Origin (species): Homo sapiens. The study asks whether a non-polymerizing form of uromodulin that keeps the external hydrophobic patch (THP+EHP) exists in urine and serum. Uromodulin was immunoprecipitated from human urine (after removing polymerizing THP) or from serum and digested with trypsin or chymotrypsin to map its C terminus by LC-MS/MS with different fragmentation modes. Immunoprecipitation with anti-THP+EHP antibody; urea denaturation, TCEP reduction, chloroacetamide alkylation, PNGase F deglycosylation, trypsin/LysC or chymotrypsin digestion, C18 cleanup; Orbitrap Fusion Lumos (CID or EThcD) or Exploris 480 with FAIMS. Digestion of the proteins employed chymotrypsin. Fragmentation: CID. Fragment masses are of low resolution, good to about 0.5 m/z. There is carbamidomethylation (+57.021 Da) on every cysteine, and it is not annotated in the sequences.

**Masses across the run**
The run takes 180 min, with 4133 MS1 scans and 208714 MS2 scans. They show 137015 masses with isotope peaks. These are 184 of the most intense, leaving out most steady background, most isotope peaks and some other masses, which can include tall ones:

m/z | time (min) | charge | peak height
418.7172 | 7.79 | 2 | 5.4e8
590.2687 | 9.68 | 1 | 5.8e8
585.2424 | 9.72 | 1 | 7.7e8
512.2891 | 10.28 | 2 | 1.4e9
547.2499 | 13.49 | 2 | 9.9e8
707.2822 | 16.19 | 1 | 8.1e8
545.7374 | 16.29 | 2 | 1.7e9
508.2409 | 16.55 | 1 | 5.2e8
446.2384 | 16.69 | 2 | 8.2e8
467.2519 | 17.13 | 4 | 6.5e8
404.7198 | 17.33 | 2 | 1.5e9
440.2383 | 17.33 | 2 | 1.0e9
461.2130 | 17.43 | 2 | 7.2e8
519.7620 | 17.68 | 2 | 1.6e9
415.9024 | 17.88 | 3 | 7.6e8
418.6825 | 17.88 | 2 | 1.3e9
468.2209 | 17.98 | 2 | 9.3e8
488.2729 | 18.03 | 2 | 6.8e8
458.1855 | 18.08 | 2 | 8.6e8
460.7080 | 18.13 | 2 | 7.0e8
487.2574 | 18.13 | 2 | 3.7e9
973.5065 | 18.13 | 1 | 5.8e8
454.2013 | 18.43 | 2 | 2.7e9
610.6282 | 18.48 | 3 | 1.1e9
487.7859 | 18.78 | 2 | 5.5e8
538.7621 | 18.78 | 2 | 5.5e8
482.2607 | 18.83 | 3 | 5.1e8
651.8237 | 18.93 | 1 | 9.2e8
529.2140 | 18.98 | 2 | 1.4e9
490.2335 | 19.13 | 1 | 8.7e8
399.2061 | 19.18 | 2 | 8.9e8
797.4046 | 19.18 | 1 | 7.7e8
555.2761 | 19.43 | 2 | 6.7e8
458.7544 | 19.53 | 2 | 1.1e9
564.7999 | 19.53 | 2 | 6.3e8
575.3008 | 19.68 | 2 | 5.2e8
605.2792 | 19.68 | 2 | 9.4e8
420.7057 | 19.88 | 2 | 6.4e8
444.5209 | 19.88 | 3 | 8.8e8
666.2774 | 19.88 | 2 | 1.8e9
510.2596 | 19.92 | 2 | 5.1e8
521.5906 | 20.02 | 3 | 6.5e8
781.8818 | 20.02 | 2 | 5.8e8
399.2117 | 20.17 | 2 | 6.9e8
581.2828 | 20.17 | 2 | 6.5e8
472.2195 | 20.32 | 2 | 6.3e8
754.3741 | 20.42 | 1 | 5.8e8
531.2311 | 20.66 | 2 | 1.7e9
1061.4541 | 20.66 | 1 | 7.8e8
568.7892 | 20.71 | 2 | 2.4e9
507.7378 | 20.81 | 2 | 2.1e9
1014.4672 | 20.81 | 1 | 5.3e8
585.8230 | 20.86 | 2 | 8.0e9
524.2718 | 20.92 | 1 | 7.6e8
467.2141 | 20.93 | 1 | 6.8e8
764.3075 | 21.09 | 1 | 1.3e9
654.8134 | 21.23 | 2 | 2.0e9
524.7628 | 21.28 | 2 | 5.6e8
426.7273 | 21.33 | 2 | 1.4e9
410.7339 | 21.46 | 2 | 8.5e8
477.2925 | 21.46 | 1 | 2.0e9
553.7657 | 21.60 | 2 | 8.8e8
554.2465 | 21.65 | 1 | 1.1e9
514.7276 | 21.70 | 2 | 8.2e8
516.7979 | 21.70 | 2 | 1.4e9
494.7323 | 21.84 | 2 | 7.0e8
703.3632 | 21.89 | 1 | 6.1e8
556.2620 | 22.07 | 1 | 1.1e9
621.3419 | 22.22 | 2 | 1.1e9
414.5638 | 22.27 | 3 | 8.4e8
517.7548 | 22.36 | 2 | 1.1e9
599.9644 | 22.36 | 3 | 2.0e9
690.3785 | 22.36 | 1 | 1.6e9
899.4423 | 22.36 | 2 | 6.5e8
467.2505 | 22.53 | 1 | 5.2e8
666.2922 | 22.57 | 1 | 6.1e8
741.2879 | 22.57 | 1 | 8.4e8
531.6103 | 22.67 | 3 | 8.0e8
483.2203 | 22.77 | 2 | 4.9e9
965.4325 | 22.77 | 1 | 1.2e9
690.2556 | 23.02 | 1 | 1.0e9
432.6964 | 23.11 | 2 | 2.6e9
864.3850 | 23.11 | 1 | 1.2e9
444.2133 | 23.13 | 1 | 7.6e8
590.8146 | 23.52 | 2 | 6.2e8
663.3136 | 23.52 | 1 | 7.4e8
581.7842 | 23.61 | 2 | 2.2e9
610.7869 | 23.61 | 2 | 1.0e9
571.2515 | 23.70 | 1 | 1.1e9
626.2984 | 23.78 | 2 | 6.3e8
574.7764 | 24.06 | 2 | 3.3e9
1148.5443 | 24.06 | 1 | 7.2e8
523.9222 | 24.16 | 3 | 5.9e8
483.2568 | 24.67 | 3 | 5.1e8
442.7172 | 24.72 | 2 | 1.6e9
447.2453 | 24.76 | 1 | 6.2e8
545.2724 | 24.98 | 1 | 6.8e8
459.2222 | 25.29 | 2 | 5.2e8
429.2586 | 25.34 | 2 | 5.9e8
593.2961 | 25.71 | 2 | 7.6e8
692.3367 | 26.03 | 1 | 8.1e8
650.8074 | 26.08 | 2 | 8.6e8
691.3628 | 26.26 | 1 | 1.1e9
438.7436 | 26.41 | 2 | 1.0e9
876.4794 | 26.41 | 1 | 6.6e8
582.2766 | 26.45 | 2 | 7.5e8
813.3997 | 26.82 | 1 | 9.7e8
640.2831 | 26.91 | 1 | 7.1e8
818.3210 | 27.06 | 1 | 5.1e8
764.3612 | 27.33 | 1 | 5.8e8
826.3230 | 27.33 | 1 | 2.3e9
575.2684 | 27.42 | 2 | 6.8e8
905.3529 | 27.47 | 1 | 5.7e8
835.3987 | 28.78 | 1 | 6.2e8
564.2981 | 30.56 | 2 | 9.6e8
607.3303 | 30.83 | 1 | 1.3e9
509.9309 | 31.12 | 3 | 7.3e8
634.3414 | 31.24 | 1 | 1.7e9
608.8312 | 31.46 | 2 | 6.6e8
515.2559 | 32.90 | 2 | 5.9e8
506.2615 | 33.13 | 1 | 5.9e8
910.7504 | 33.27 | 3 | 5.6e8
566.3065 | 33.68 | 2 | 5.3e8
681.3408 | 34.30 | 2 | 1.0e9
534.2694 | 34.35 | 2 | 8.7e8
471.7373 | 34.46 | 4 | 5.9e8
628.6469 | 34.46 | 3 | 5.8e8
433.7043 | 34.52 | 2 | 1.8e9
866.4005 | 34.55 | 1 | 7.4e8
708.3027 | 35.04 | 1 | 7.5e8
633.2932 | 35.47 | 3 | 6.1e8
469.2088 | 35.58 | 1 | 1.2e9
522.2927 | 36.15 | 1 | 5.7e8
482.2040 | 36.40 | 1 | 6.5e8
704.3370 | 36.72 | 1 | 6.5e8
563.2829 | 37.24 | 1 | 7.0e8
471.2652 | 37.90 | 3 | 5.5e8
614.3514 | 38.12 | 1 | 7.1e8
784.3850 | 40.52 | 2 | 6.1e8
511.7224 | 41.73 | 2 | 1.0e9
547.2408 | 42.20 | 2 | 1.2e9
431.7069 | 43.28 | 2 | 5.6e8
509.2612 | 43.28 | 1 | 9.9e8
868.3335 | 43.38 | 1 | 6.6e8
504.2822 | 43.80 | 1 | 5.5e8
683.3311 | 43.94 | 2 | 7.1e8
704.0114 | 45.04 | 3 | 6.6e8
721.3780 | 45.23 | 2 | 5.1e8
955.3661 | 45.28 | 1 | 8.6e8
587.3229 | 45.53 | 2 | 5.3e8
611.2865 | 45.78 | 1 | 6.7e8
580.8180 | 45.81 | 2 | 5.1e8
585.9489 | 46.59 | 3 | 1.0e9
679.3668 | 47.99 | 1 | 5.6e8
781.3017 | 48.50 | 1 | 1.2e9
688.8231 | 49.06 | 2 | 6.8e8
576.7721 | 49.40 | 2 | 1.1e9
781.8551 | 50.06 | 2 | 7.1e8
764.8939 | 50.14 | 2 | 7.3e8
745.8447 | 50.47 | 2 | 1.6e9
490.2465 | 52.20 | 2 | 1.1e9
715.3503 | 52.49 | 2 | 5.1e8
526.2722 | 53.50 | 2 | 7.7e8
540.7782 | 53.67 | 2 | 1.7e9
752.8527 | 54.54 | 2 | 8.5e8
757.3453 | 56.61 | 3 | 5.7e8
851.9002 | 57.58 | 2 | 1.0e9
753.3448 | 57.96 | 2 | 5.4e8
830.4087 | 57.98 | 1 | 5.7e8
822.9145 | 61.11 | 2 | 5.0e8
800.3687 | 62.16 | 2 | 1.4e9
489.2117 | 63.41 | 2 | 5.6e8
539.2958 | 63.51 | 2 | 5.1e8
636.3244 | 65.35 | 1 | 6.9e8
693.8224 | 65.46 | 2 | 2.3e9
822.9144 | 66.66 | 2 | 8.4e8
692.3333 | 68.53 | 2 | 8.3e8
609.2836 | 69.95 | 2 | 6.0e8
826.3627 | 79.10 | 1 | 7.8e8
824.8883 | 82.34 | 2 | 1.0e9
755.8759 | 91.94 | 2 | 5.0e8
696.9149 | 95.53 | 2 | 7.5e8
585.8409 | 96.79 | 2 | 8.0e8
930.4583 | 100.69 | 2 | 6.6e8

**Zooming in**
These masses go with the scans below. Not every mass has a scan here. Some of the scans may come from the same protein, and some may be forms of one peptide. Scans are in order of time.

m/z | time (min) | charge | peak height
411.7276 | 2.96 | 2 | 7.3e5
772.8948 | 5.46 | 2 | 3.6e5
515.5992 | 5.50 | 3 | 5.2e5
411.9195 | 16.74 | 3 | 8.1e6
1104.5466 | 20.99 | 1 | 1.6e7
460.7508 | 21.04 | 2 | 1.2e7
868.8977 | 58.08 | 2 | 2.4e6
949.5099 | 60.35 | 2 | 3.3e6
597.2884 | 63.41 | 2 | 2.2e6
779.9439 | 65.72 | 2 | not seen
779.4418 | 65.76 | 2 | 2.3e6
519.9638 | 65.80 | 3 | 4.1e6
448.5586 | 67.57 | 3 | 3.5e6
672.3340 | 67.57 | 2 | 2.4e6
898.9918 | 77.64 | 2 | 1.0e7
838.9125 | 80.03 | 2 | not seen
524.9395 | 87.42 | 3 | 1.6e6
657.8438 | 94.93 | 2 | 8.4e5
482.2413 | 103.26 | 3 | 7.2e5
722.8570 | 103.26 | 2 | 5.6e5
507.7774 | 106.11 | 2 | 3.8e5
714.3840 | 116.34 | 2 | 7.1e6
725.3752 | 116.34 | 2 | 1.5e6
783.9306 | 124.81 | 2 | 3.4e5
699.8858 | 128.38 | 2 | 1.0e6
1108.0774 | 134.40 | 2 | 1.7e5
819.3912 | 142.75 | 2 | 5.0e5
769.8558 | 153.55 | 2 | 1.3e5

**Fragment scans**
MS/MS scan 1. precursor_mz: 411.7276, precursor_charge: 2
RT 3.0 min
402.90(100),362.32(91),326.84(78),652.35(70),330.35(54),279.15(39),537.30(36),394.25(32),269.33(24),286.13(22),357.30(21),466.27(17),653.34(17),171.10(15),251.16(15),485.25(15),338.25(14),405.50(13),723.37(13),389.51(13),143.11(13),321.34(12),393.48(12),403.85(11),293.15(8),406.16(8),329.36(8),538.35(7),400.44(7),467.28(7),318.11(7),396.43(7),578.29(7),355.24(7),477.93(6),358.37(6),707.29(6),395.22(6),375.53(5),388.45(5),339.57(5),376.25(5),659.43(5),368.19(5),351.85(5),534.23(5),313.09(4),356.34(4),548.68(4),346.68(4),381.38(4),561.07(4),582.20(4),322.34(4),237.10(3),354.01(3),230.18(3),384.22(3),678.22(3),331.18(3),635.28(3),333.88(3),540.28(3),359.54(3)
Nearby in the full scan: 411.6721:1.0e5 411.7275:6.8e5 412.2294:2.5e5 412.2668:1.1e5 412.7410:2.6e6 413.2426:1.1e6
Assignment: VADAKRY (very high)
Protein: Inter-alpha-trypsin inhibitor heavy chain H2 (ITIH2, P19823)
Annotation:
* 402.90 = precursor-H2O(2+)
* 362.32 = y6(2+)
* 326.84 = y5(2+)
* 652.35 = y5
* 537.30 = y4
* 269.33 = y4(2+)
* 286.13 = b3
* 357.30 = b4
* 466.27 = y3
* 653.34 = y5 M+1
* 171.10 = b2
* 485.25 = b5
* 338.25 = y2
* 723.37 = y6
* 143.11 = a2
* 321.34 = b6(2+)
* 538.35 = y4 M+1
* 358.37 = b4 M+1
* 635.28 = y5-NH3

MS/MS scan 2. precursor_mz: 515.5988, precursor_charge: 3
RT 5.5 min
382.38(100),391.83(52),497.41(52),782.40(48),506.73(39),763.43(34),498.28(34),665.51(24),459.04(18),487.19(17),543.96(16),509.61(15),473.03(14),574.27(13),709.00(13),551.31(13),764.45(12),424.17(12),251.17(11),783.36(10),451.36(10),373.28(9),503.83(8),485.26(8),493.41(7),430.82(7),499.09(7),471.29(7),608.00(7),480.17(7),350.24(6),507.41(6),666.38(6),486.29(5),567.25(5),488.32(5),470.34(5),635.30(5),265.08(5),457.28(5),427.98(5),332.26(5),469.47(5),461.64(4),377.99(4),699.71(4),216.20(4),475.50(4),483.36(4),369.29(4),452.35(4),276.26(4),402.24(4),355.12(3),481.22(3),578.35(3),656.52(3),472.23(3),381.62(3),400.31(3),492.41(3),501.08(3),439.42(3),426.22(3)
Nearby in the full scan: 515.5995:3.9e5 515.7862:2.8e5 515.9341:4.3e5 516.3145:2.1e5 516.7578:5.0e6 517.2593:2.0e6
Assignment: SKDKHADPDFTRK (very high)
Protein: Inter-alpha-trypsin inhibitor heavy chain H2 (ITIH2, P19823)
Annotation:
* 382.38 = y6(2+)
* 391.83 = b7(2+)
* 782.40 = b7
* 763.43 = y6
* 665.51 = y11(2+)
* 459.04 = b4
* 543.96 = y9(2+)
* 509.61 = precursor-H2O(3+)
* 551.31 = y4
* 764.45 = y6 M+1
* 783.36 = b7 M+1
* 373.28 = y6-H2O(2+)
* 608.00 = y10(2+)
* 216.20 = b2
* 578.35 = b5-H2O

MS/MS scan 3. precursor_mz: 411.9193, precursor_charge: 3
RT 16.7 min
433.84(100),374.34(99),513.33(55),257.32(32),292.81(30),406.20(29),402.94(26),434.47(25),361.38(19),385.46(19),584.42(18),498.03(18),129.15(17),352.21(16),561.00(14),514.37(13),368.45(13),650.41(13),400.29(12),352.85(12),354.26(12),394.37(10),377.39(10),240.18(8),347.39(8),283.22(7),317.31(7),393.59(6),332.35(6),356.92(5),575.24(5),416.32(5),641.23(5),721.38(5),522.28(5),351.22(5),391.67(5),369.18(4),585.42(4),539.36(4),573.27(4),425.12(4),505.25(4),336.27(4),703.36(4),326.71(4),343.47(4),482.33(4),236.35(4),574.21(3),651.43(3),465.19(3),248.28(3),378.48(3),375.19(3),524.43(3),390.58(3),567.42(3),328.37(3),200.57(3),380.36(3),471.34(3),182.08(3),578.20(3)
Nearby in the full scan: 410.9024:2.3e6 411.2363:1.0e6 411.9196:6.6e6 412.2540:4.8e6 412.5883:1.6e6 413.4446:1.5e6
Assignment: (pyro)-QQKPGKAPKRL (very high)
Protein: Immunoglobulin kappa variable 1-17 (IGKV1-17, P01599)
Annotation:
* 433.84 = y8(2+)
* 513.33 = y4
* 257.32 = y7(3+) or y4(2+)
* 292.81 = y5(2+)
* 406.20 = precursor-H2O(3+)
* 361.38 = b7(2+)
* 385.46 = y7(2+)
* 584.42 = y5
* 498.03 = y9(2+)
* 352.21 = b7-H2O(2+)
* 514.37 = y4 M+1
* 650.41 = b6
* 240.18 = b2
* 356.92 = y6(2+)
* 416.32 = y3
* 721.38 = b7
* 522.28 = b5
* 351.22 = b3-NH3
* 585.42 = y5 M+1
* 651.43 = b6 M+1
* 465.19 = b4

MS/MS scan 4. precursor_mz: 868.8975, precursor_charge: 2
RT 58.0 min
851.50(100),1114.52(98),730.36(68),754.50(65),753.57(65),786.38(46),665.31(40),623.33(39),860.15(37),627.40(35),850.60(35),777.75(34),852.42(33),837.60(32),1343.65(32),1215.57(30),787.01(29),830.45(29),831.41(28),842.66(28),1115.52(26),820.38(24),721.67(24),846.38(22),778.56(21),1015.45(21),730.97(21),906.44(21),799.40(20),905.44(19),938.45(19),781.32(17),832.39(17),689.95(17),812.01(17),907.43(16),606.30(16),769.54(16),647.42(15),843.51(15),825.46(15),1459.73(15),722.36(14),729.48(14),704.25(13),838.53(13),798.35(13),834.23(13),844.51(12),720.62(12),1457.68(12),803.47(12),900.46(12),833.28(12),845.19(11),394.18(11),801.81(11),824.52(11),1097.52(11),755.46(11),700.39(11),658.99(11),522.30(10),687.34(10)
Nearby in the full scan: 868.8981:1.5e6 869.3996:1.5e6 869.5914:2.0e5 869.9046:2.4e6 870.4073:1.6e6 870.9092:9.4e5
Assignment: NYPHTSVTDVTQNNF (very high)
Protein: Inter-alpha-trypsin inhibitor heavy chain H2 (ITIH2, P19823)
Annotation:
* 1114.52 = b10
* 730.36 = y13(2+)
* 786.38 = b14(2+)
* 623.33 = y5
* 860.15 = precursor-H2O(2+)
* 1343.65 = b12
* 1215.57 = b11
* 1115.52 = b10 M+1
* 820.38 = y7-NH3
* 1015.45 = b9
* 799.40 = b7
* 938.45 = y8
* 781.32 = b7-H2O
* 812.01 = y14(2+)
* 606.30 = y5-NH3
* 1459.73 = y13
* 722.36 = y6
* 729.48 = b13(2+)
* 1457.68 = b13
* 900.46 = b8
* 394.18 = y3
* 1097.52 = b10-NH3
* 700.39 = b6
* 522.30 = y4

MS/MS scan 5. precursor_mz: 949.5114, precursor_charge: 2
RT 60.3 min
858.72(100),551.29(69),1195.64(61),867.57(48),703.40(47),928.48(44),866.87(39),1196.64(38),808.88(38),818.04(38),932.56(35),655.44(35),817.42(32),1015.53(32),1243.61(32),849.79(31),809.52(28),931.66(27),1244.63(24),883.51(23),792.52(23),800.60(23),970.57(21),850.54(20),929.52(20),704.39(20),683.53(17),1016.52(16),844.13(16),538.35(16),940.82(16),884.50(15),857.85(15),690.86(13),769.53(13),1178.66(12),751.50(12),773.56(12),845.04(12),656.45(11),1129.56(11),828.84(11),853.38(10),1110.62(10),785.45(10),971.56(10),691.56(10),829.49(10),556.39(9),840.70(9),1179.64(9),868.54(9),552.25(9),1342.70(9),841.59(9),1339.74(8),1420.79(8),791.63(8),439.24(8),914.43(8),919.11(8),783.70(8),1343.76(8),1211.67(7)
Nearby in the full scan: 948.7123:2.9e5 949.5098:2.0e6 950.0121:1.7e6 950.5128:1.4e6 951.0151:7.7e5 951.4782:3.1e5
Assignment: IQSKVVNNSPQPQNVVF (very high)
Protein: Inter-alpha-trypsin inhibitor heavy chain H2 (ITIH2, P19823)
Annotation:
* 1195.64 = b11
* 703.40 = y6
* 928.48 = y8
* 1196.64 = b11 M+1
* 655.44 = b6
* 817.42 = b15(2+)
* 1015.53 = y9
* 1243.61 = y11
* 1244.63 = y11 M+1
* 883.51 = b8
* 970.57 = b9
* 929.52 = y8 M+1
* 704.39 = y6 M+1
* 1016.52 = y9 M+1
* 538.35 = b5-H2O
* 940.82 = precursor-H2O(2+)
* 884.50 = b8 M+1
* 769.53 = b7
* 1178.66 = b11-NH3
* 751.50 = b7-H2O
* 656.45 = b6 M+1
* 1129.56 = y10
* 785.45 = y14(2+)
* 971.56 = b9 M+1
* 556.39 = b5
* 1179.64 = b11-NH3 M+1
* 1342.70 = y12
* 1420.79 = b13
* 439.24 = b4-H2O
* 1343.76 = y12 M+1

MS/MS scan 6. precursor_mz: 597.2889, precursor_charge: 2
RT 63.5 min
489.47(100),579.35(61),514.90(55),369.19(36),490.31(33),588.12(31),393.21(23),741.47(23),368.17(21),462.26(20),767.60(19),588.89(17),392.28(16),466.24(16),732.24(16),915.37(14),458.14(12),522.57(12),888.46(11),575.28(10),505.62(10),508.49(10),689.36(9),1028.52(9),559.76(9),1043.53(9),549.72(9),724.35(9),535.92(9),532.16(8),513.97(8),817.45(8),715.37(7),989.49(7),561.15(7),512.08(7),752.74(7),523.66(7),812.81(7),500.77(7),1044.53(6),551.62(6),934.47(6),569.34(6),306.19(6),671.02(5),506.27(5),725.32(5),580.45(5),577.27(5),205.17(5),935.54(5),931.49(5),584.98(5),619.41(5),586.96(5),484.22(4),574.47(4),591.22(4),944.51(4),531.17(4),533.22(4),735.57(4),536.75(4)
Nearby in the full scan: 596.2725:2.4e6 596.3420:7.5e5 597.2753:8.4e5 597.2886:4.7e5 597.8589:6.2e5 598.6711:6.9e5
Assignment: DFNQNIRTW (very high)
Protein: Inter-alpha-trypsin inhibitor heavy chain H2 (ITIH2, P19823)
Annotation:
* 588.12 = precursor-H2O(2+)
* 462.26 = y3
* 466.24 = y7(2+)
* 732.24 = b6
* 888.46 = b7
* 575.28 = y4
* 689.36 = y5
* 817.45 = y6
* 715.37 = b6-NH3
* 989.49 = b8
* 306.19 = y2
* 205.17 = y1
* 931.49 = y7
* 591.22 = a5

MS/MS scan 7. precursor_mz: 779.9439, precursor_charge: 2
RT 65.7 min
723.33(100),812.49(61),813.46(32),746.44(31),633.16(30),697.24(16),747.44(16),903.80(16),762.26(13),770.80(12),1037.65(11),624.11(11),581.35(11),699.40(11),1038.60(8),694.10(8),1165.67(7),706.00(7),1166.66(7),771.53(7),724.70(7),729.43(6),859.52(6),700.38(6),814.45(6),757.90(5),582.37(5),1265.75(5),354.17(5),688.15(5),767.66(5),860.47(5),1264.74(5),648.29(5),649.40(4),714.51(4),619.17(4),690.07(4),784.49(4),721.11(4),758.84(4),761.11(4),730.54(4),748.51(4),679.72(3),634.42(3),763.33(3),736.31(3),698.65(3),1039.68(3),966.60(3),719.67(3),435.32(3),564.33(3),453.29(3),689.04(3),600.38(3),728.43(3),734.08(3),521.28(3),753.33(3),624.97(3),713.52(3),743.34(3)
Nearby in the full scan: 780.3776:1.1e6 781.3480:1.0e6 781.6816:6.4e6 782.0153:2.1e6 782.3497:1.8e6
Assignment: RTEVNVLPGAKVQF with an M+1 precursor (very high)
Protein: Inter-alpha-trypsin inhibitor heavy chain H2 (ITIH2, P19823)
Annotation:
* 812.49 = b7
* 813.46 = b7 M+1
* 746.44 = y7
* 633.16 = b12(2+)
* 697.24 = b13(2+)
* 747.44 = y7 M+1
* 1037.65 = b10
* 624.11 = b12-H2O(2+)
* 699.40 = b6
* 1038.60 = b10 M+1
* 1165.67 = b11
* 729.43 = y7-NH3
* 859.52 = y8
* 700.38 = b6 M+1
* 1264.74 = b12
* 649.40 = y6
* 784.49 = a7
* 730.54 = y7-NH3 M+1
* 966.60 = b9
* 600.38 = b5
* 728.43 = y7-H2O
* 521.28 = y4

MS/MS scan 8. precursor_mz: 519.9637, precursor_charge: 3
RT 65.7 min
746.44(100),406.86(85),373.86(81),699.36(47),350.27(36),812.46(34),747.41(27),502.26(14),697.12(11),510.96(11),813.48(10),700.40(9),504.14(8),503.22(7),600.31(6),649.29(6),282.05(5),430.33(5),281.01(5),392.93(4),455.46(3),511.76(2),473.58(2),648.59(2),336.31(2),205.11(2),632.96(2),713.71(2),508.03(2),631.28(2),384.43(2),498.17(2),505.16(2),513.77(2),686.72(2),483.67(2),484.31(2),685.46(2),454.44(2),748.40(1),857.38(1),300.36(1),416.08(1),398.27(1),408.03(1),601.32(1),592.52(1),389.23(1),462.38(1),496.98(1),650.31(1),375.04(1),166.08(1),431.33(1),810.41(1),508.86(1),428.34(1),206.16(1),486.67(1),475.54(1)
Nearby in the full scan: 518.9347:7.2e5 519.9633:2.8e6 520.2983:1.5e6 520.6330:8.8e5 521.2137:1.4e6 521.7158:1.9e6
Assignment: RTEVNVLPGAKVQF (very high)
Protein: Inter-alpha-trypsin inhibitor heavy chain H2 (ITIH2, P19823)
Annotation:
* 746.44 = y7
* 406.86 = b7(2+)
* 373.86 = y7(2+)
* 699.36 = b6
* 350.27 = b6(2+)
* 812.46 = b7
* 747.41 = y7 M+1
* 697.12 = b13(2+)
* 813.48 = b7 M+1
* 700.40 = b6 M+1
* 600.31 = b5
* 649.29 = y6
* 430.33 = y8(2+)
* 455.46 = b8(2+)
* 601.32 = b5 M+1
* 650.31 = y6 M+1

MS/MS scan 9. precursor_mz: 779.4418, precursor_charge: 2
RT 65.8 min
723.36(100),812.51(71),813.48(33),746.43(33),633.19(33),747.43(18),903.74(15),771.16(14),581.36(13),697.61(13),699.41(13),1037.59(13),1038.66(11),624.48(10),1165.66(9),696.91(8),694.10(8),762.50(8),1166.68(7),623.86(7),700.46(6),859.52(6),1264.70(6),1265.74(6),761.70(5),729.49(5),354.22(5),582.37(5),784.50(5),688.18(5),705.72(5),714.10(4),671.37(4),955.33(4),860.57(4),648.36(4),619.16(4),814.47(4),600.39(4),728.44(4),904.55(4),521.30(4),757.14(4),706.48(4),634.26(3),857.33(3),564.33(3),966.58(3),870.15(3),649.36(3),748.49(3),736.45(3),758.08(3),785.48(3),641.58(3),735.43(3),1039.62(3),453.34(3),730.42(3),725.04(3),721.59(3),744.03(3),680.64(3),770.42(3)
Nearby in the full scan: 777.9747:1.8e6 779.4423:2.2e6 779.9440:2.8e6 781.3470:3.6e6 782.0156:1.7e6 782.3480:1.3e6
Same neutral mass as scan 8, in a different charge state and at about the same time. Shared peaks include that scan's b5, b6, b7, b13(2+), y6 and y7.
Assignment: RTEVNVLPGAKVQF (very high)
Protein: Inter-alpha-trypsin inhibitor heavy chain H2 (ITIH2, P19823)
Annotation:
* 812.51 = b7
* 813.48 = b7 M+1
* 746.43 = y7
* 633.19 = b12(2+)
* 747.43 = y7 M+1
* 699.41 = b6
* 1037.59 = b10
* 1038.66 = b10 M+1
* 1165.66 = b11
* 696.91 = b13(2+)
* 1166.68 = b11 M+1
* 700.46 = b6 M+1
* 859.52 = y8
* 1264.70 = b12
* 1265.74 = b12 M+1
* 729.49 = y7-NH3
* 784.50 = a7
* 671.37 = a6
* 860.57 = y8 M+1
* 600.39 = b5
* 728.44 = y7-H2O
* 521.30 = y4
* 966.58 = b9
* 649.36 = y6
* 730.42 = y7-NH3 M+1
* 770.42 = precursor-H2O(2+)

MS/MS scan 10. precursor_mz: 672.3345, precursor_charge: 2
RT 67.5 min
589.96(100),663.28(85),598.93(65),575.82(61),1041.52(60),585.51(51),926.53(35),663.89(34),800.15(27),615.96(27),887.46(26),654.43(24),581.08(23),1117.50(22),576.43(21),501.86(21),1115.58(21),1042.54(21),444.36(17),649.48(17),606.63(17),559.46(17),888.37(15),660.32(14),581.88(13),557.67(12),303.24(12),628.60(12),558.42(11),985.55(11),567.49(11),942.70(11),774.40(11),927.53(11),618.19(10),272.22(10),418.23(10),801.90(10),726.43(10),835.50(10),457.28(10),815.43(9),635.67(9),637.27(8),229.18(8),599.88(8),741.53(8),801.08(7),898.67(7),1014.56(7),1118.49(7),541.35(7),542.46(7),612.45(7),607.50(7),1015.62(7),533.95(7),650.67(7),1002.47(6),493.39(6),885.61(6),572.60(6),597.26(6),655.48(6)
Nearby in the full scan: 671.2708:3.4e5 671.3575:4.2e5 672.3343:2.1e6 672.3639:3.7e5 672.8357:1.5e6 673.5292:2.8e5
Assignment: ILDDLRAEDHF (very high)
Protein: Inter-alpha-trypsin inhibitor heavy chain H2 (ITIH2, P19823)
Annotation:
* 589.96 = b10(2+)
* 663.28 = precursor-H2O(2+)
* 1041.52 = b9
* 926.53 = b8
* 615.96 = y10(2+)
* 887.46 = y7
* 1117.50 = y9
* 501.86 = y8(2+)
* 1042.54 = b9 M+1
* 444.36 = y7(2+)
* 559.46 = y9(2+)
* 888.37 = y7 M+1
* 303.24 = y2
* 774.40 = y6
* 927.53 = b8 M+1
* 618.19 = y5
* 418.23 = y3
* 726.43 = b6
* 457.28 = b4
* 1118.49 = y9 M+1
* 1002.47 = y8

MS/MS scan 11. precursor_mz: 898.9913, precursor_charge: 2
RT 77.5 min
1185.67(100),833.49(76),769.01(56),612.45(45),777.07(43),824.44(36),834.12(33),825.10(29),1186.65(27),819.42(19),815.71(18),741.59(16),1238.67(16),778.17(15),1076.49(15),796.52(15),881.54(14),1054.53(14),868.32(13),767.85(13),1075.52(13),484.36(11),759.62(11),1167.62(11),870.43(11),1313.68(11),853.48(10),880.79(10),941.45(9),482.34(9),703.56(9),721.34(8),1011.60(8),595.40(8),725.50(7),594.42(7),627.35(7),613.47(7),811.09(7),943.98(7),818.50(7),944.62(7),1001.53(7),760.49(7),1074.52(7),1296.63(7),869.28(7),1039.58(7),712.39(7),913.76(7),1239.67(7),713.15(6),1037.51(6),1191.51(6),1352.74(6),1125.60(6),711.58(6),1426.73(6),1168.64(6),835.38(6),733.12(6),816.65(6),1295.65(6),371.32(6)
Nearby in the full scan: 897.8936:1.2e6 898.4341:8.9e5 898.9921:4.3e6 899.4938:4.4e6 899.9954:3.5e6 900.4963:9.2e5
Assignment: IEKIQPSGGTNINEALL (very high)
Protein: Inter-alpha-trypsin inhibitor heavy chain H2 (ITIH2, P19823)
Annotation:
* 1185.67 = y12
* 833.49 = b16(2+) or y16-H2O(2+)
* 769.01 = y15-H2O(2+)
* 612.45 = b5
* 777.07 = b15(2+)
* 824.44 = b16-H2O(2+)
* 1186.65 = y12 M+1
* 741.59 = b14(2+)
* 1238.67 = b12
* 796.52 = b7
* 484.36 = b4
* 1167.62 = y12-H2O
* 870.43 = y8-NH3
* 1313.68 = y13
* 853.48 = b8
* 1011.60 = b10
* 595.40 = b5-NH3
* 594.42 = b5-H2O
* 613.47 = b5 M+1
* 944.62 = y9
* 1001.53 = y10
* 1296.63 = y13-NH3
* 1239.67 = b12 M+1
* 1352.74 = b13
* 1125.60 = b11
* 1426.73 = y14
* 1295.65 = y13-H2O
* 371.32 = b3

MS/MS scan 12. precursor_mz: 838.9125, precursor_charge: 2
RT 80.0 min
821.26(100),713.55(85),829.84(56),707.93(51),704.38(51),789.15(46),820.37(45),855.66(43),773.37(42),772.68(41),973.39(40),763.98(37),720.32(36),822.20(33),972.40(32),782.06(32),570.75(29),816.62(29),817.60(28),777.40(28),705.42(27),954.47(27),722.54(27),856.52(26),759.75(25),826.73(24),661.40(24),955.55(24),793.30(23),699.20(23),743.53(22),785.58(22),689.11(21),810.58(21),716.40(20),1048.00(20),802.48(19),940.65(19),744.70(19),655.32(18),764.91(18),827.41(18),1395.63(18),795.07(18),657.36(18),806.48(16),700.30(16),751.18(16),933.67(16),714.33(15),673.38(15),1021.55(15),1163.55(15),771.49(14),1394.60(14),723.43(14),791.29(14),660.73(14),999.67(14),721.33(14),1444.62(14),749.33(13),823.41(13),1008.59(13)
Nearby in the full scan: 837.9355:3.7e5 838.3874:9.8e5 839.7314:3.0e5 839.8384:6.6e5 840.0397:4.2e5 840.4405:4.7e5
Assignment: TSLVIENEAGDERML (low)
Protein: Inter-alpha-trypsin inhibitor heavy chain H2 (ITIH2, P19823), if the peptide is right
Annotation:
* 829.84 = precursor-H2O(2+)
* 707.93 = b13(2+)
* 720.32 = y6
* 1163.55 = y10
* 791.29 = y7
* 721.33 = y6 M+1

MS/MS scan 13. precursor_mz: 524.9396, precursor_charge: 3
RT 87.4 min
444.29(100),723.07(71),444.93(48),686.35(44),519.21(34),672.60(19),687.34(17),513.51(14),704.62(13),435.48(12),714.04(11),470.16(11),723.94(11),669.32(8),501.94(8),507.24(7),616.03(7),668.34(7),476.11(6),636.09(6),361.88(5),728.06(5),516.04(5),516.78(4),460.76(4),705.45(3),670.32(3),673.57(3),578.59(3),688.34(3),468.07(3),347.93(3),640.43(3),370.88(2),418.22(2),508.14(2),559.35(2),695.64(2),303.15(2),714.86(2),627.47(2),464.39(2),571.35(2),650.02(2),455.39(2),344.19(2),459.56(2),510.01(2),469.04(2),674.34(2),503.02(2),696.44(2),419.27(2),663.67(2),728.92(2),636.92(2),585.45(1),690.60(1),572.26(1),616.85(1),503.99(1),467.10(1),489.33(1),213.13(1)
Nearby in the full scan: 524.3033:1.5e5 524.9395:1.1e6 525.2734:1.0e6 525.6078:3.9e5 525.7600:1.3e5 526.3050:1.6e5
Relative to scan 10, this peptide measures about 229.14 Da heavier. Shared peaks include scan 10's y2, y3, y7(2+), y8(2+), y9(2+) and y10(2+). Shifted by that mass, divided by the ion's charge: scan 10's b4 to 686.35 (b6 here), b10(2+) to 704.62 (b12(2+) here).
Assignment: KTILDDLRAEDHF (very high)
Protein: Inter-alpha-trypsin inhibitor heavy chain H2 (ITIH2, P19823)
Annotation:
* 444.29 = y7(2+)
* 723.07 = y12(2+)
* 686.35 = b6
* 519.21 = precursor-H2O(3+)
* 672.60 = y11(2+)
* 687.34 = b6 M+1
* 704.62 = b12(2+)
* 435.48 = y7-H2O(2+)
* 714.04 = y12-H2O(2+)
* 470.16 = b12(3+) or b8-NH3(2+)
* 669.32 = b6-NH3
* 501.94 = y8(2+)
* 616.03 = y10(2+)
* 670.32 = b6-NH3 M+1
* 418.22 = y3
* 559.35 = y9(2+)
* 303.15 = y2
* 571.35 = b5

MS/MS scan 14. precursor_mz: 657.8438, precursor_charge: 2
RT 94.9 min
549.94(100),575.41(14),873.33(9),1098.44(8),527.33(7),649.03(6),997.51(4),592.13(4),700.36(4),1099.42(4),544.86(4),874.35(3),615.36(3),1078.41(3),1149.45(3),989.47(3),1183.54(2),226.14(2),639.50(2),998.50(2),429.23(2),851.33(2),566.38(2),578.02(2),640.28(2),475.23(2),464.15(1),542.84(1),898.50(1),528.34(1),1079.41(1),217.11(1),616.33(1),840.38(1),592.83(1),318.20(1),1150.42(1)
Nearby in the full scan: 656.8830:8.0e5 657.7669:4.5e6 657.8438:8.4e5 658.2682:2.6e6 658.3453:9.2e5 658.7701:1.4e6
Assignment: ILVSDGDPTVGEL (high)
Protein: Inter-alpha-trypsin inhibitor heavy chain H2 (ITIH2, P19823)
Annotation:
* 649.03 = precursor-H2O(2+)
* 997.51 = b10
* 700.36 = b7
* 615.36 = y6
* 989.47 = y10
* 998.50 = b10 M+1
* 898.50 = b9
* 616.33 = y6 M+1
* 318.20 = y3

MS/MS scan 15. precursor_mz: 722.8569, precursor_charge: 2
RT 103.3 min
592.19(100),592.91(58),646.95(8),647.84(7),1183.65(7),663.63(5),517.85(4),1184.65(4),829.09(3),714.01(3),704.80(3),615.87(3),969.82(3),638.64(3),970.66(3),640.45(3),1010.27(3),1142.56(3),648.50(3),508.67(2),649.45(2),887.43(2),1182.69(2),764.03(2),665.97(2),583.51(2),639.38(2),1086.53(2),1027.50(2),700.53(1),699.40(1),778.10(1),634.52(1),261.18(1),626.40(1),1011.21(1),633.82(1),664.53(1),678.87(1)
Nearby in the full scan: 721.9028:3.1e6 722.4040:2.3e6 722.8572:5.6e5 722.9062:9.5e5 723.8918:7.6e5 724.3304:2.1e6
Assignment: CTPPTGINKTNIE (high)
Annotation:
* 592.19 = y11(2+)
* 1183.65 = y11
* 714.01 = precursor-H2O(2+)
* 261.18 = y2

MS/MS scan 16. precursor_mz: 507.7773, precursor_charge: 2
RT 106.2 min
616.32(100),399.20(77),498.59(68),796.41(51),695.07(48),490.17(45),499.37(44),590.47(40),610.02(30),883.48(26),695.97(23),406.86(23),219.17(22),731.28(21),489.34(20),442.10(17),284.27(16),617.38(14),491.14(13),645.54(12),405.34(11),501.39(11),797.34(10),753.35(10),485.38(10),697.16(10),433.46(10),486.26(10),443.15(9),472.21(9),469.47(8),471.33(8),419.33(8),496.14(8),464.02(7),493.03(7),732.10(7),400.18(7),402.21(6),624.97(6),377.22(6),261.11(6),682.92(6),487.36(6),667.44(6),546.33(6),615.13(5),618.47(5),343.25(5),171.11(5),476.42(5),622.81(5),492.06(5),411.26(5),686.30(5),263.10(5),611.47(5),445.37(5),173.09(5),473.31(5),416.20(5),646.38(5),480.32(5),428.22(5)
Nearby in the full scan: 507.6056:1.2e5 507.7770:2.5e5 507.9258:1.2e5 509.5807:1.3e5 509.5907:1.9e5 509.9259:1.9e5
Assignment: GLLDPNSVSL (very high)
Protein: Inter-alpha-trypsin inhibitor heavy chain H2 (ITIH2, P19823)
Annotation:
* 616.32 = y6
* 399.20 = b4
* 498.59 = precursor-H2O(2+)
* 796.41 = b8
* 883.48 = b9
* 219.17 = y2
* 731.28 = y7
* 284.27 = b3
* 617.38 = y6 M+1
* 405.34 = y4
* 797.34 = b8 M+1
* 496.14 = b5
* 732.10 = y7 M+1
* 400.18 = b4 M+1
* 171.11 = b2

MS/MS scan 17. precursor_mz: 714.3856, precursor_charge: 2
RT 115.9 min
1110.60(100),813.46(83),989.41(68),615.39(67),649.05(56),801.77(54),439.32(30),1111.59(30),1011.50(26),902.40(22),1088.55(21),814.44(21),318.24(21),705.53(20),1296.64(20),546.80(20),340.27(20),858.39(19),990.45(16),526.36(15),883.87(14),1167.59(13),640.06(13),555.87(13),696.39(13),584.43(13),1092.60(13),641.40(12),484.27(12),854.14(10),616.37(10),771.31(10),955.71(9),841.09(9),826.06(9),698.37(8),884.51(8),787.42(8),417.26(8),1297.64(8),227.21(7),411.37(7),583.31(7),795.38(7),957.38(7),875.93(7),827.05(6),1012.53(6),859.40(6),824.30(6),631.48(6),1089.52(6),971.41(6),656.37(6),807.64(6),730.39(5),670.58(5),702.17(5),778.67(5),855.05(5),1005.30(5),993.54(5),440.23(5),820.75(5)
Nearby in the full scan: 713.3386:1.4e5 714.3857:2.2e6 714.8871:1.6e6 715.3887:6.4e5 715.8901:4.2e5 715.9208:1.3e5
Relative to scan 14, this peptide measures about 113.08 Da heavier. The peaks in common include scan 14's y3, y6 and y10. Shifted by that mass: that scan's b7 to 813.46 (b8 here), b9 to 1011.50 (b10 here), b10 to 1110.60 (b11 here).
Assignment: IILVSDGDPTVGEL (very high)
Protein: Inter-alpha-trypsin inhibitor heavy chain H2 (ITIH2, P19823)
Annotation:
* 1110.60 = b11
* 813.46 = b8
* 989.41 = y10
* 615.39 = y6
* 439.32 = b4
* 1111.59 = b11 M+1
* 1011.50 = b10
* 902.40 = y9
* 1088.55 = y11
* 814.44 = b8 M+1
* 318.24 = y3
* 705.53 = precursor-H2O(2+)
* 1296.64 = b13
* 340.27 = b3
* 990.45 = y10 M+1
* 526.36 = b5
* 1167.59 = b12
* 1092.60 = b11-H2O
* 641.40 = b6
* 616.37 = y6 M+1
* 698.37 = b7
* 787.42 = y8
* 417.26 = y4
* 1297.64 = b13 M+1
* 227.21 = b2
* 411.37 = a4
* 795.38 = b8-H2O
* 1012.53 = b10 M+1
* 1089.52 = y11 M+1
* 971.41 = y10-H2O
* 730.39 = y7
* 993.54 = b10-H2O
* 440.23 = b4 M+1

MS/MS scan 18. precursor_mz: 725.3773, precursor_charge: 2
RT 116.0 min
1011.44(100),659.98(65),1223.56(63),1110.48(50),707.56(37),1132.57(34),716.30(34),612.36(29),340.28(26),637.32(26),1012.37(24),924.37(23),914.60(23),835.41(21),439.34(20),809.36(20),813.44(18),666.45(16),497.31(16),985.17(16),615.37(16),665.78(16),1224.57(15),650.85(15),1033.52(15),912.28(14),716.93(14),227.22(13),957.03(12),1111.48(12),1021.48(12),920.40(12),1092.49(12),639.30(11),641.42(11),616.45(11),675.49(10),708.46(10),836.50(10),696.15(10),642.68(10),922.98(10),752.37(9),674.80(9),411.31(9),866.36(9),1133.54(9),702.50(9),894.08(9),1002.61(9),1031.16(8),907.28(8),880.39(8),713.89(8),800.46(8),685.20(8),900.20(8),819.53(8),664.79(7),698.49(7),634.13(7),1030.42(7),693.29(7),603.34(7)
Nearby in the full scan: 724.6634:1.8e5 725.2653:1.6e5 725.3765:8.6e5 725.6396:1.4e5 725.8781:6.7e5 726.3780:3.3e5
Relative to scan 17, the neutral mass is about 21.98 Da heavier. The peaks in common include that scan's b2, b3, b4, b6, b7 and y6. Moved by the same mass: that scan's b8 to 835.41, b10 to 1033.52, b11 to 1132.57, y7 to 752.37, y8 to 809.36.
Assignment: IILVSDGDPTVGEL plus a sodium ion in place of a proton (+21.982 Da), site not determined (high)
Protein: Inter-alpha-trypsin inhibitor heavy chain H2 (ITIH2, P19823)
Annotation:
* 1011.44 = y10
* 1223.56 = y12
* 1110.48 = y11
* 1132.57 = b11
* 716.30 = precursor-H2O(2+)
* 340.28 = b3
* 1012.37 = y10 M+1
* 924.37 = y9
* 835.41 = b8
* 439.34 = b4
* 809.36 = y8
* 615.37 = y6
* 1224.57 = y12 M+1
* 1033.52 = b10
* 227.22 = b2
* 1111.48 = y11 M+1
* 1092.49 = y11-H2O
* 641.42 = b6
* 836.50 = b8 M+1
* 752.37 = y7
* 411.31 = a4
* 1133.54 = b11 M+1
* 698.49 = b7

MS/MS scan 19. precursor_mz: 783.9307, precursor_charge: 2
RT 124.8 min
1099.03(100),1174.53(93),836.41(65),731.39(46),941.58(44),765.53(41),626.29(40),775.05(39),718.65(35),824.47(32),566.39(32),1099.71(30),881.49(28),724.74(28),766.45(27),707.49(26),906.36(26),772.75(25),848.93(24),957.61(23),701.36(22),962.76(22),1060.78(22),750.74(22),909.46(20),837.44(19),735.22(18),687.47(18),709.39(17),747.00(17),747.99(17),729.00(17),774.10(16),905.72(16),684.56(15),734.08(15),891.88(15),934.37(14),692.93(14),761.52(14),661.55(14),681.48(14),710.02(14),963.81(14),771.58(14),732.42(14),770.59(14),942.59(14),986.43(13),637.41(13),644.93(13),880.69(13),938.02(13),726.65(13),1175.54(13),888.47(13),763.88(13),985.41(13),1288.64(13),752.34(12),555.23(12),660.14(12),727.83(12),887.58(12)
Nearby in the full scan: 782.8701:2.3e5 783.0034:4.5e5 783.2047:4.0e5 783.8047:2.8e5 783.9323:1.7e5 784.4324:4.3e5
Assignment: APDNLDPIPKNILF (moderate)
Protein: Inter-alpha-trypsin inhibitor heavy chain H2 (ITIH2, P19823), if the peptide is right
Annotation:
* 836.41 = b8
* 731.39 = y6
* 941.58 = y8
* 626.29 = b6
* 775.05 = precursor-H2O(2+)
* 837.44 = b8 M+1
* 732.42 = y6 M+1
* 942.59 = y8 M+1
* 1288.64 = b12

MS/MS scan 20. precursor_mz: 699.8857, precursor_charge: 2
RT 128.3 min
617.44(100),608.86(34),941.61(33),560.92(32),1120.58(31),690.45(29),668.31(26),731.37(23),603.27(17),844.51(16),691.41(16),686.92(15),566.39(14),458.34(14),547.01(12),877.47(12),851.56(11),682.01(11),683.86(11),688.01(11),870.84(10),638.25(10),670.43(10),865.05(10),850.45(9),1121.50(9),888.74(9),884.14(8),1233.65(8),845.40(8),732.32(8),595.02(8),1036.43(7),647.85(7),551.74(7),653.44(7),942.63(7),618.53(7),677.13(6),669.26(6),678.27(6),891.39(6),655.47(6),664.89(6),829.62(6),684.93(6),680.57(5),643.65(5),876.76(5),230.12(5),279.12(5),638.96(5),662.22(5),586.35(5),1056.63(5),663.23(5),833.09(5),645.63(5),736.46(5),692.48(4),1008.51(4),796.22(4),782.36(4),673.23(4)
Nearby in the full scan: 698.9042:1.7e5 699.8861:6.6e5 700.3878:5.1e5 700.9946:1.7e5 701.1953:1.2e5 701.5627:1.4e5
Assignment: DNLDPIPKNILF (very high)
Protein: Inter-alpha-trypsin inhibitor heavy chain H2 (ITIH2, P19823)
Annotation:
* 617.44 = b11(2+)
* 941.61 = y8
* 560.92 = b10(2+)
* 1120.58 = b10
* 668.31 = b6
* 731.37 = y6
* 844.51 = y7
* 458.34 = b4
* 1121.50 = b10 M+1
* 1233.65 = b11
* 845.40 = y7 M+1
* 732.32 = y6 M+1
* 942.63 = y8 M+1
* 669.26 = b6 M+1
* 230.12 = b2
* 279.12 = y2
* 1056.63 = y9

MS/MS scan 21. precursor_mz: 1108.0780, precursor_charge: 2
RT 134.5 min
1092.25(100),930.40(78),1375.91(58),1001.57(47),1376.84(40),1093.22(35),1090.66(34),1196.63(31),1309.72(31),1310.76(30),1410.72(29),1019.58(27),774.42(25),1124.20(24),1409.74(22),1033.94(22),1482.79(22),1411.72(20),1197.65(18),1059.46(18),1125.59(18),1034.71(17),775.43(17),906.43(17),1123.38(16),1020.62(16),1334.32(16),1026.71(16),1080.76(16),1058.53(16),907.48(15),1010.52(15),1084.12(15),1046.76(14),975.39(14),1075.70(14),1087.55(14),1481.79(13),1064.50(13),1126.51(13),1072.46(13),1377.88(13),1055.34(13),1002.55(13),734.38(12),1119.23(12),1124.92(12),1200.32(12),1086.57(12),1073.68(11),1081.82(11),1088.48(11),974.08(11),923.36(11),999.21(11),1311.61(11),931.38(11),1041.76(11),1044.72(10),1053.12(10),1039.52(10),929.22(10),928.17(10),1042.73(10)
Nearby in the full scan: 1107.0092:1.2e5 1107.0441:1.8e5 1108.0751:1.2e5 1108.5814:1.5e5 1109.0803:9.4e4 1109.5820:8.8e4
Assignment: DPAKLDQIESVITATSANTQL (high)
Protein: Inter-alpha-trypsin inhibitor heavy chain H2 (ITIH2, P19823)
Annotation:
* 1196.63 = b11
* 1309.72 = b12
* 1310.76 = b12 M+1
* 1410.72 = b13
* 1019.58 = y10
* 1411.72 = b13 M+1
* 1197.65 = b11 M+1
* 906.43 = y9
* 1020.62 = y10 M+1
* 1010.52 = b9
* 1481.79 = b14
* 734.38 = y7

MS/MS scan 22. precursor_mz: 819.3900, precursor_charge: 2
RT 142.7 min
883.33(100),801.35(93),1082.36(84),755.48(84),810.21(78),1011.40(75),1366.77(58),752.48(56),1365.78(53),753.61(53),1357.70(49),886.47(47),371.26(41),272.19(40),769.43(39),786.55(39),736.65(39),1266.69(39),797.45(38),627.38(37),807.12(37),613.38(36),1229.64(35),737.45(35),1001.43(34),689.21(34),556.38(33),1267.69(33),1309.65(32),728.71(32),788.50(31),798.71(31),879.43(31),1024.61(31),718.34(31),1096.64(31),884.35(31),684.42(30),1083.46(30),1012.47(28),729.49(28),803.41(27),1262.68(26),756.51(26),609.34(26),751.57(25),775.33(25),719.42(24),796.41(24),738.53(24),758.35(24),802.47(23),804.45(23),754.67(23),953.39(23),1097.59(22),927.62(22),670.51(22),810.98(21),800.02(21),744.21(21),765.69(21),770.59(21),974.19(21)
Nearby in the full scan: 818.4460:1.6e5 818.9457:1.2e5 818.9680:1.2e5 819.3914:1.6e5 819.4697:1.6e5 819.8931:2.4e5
Assignment: VLETLAQMDDLQDF (very high)
Protein: Inter-alpha-trypsin inhibitor heavy chain H2 (ITIH2, P19823)
Annotation:
* 883.33 = y7
* 1082.36 = y9
* 755.48 = b7
* 810.21 = precursor-H2O(2+)
* 1011.40 = y8
* 1357.70 = b12
* 886.47 = b8
* 627.38 = b6
* 1229.64 = b11
* 1001.43 = b9
* 556.38 = b5
* 884.35 = y7 M+1
* 1083.46 = y9 M+1
* 1012.47 = y8 M+1
* 756.51 = b7 M+1
* 609.34 = b6-H2O

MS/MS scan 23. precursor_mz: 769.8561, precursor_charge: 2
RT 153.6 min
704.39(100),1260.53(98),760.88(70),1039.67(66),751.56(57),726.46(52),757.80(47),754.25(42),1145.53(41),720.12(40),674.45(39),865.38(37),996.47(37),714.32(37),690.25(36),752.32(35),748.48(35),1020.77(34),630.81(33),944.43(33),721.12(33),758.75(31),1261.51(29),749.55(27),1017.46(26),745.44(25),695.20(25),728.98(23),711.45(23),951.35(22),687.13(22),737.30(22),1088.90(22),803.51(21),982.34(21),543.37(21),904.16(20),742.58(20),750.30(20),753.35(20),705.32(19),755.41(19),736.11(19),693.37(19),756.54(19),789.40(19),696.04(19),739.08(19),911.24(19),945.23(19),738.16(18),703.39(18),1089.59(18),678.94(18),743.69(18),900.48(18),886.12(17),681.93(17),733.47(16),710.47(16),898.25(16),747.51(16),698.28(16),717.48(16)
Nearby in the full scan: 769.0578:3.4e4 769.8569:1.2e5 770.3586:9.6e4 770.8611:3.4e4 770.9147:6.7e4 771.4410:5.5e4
Assignment: ETLAQMDDLQDFL (very high)
Protein: Inter-alpha-trypsin inhibitor heavy chain H2 (ITIH2, P19823)
Annotation:
* 1260.53 = b11
* 760.88 = precursor-H2O(2+)
* 1145.53 = b10
* 674.45 = b6
* 865.38 = y7
* 996.47 = y8
* 1261.51 = b11 M+1
* 1017.46 = b9
* 543.37 = b5
* 750.30 = y6
* 789.40 = b7

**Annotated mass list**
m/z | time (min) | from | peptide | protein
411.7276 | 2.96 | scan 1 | VADAKRY | ITIH2
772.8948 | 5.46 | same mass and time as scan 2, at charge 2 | SKDKHADPDFTRK | ITIH2
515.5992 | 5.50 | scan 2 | SKDKHADPDFTRK | ITIH2
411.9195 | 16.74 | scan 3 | (pyro)-QQKPGKAPKRL | IGKV1-17
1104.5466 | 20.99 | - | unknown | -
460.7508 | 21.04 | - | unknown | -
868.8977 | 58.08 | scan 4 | NYPHTSVTDVTQNNF | ITIH2
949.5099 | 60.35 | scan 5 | IQSKVVNNSPQPQNVVF | ITIH2
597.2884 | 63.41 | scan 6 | DFNQNIRTW | ITIH2
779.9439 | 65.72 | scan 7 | RTEVNVLPGAKVQF with an M+1 precursor | ITIH2
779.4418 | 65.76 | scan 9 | RTEVNVLPGAKVQF | ITIH2
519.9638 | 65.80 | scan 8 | RTEVNVLPGAKVQF | ITIH2
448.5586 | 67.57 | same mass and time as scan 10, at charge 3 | ILDDLRAEDHF | ITIH2
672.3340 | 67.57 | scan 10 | ILDDLRAEDHF | ITIH2
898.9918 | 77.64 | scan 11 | IEKIQPSGGTNINEALL | ITIH2
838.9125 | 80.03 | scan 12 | TSLVIENEAGDERML (uncertain) | ITIH2, if the peptide is right
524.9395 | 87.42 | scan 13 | KTILDDLRAEDHF | ITIH2
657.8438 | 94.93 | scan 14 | ILVSDGDPTVGEL | ITIH2
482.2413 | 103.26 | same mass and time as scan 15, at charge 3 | CTPPTGINKTNIE | -
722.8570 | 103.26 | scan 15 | CTPPTGINKTNIE | -
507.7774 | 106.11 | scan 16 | GLLDPNSVSL | ITIH2
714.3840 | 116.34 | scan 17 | IILVSDGDPTVGEL | ITIH2
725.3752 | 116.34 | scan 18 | IILVSDGDPTVGEL plus a sodium ion in place of a proton (+21.982 Da), site not determined | ITIH2
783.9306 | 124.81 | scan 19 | APDNLDPIPKNILF (uncertain) | ITIH2, if the peptide is right
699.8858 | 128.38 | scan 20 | DNLDPIPKNILF | ITIH2
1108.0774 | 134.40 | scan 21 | DPAKLDQIESVITATSANTQL | ITIH2
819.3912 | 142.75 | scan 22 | VLETLAQMDDLQDF | ITIH2
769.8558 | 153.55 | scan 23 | ETLAQMDDLQDFL | ITIH2

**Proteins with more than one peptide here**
- Scans 1, 2, 4, 5, 6, 7, 8, 9, 10, 11, 13, 14, 16, 17, 18, 20, 21, 22 and 23: 16 peptides of Inter-alpha-trypsin inhibitor heavy chain H2 (ITIH2, P19823). These scans cover residues 90-106, 166-179, 302-313, 334-346, 350-358, 370-393, 406-429, 504-518 and 534-582 of its 946 residues. Scans 12 and 19 may belong here too.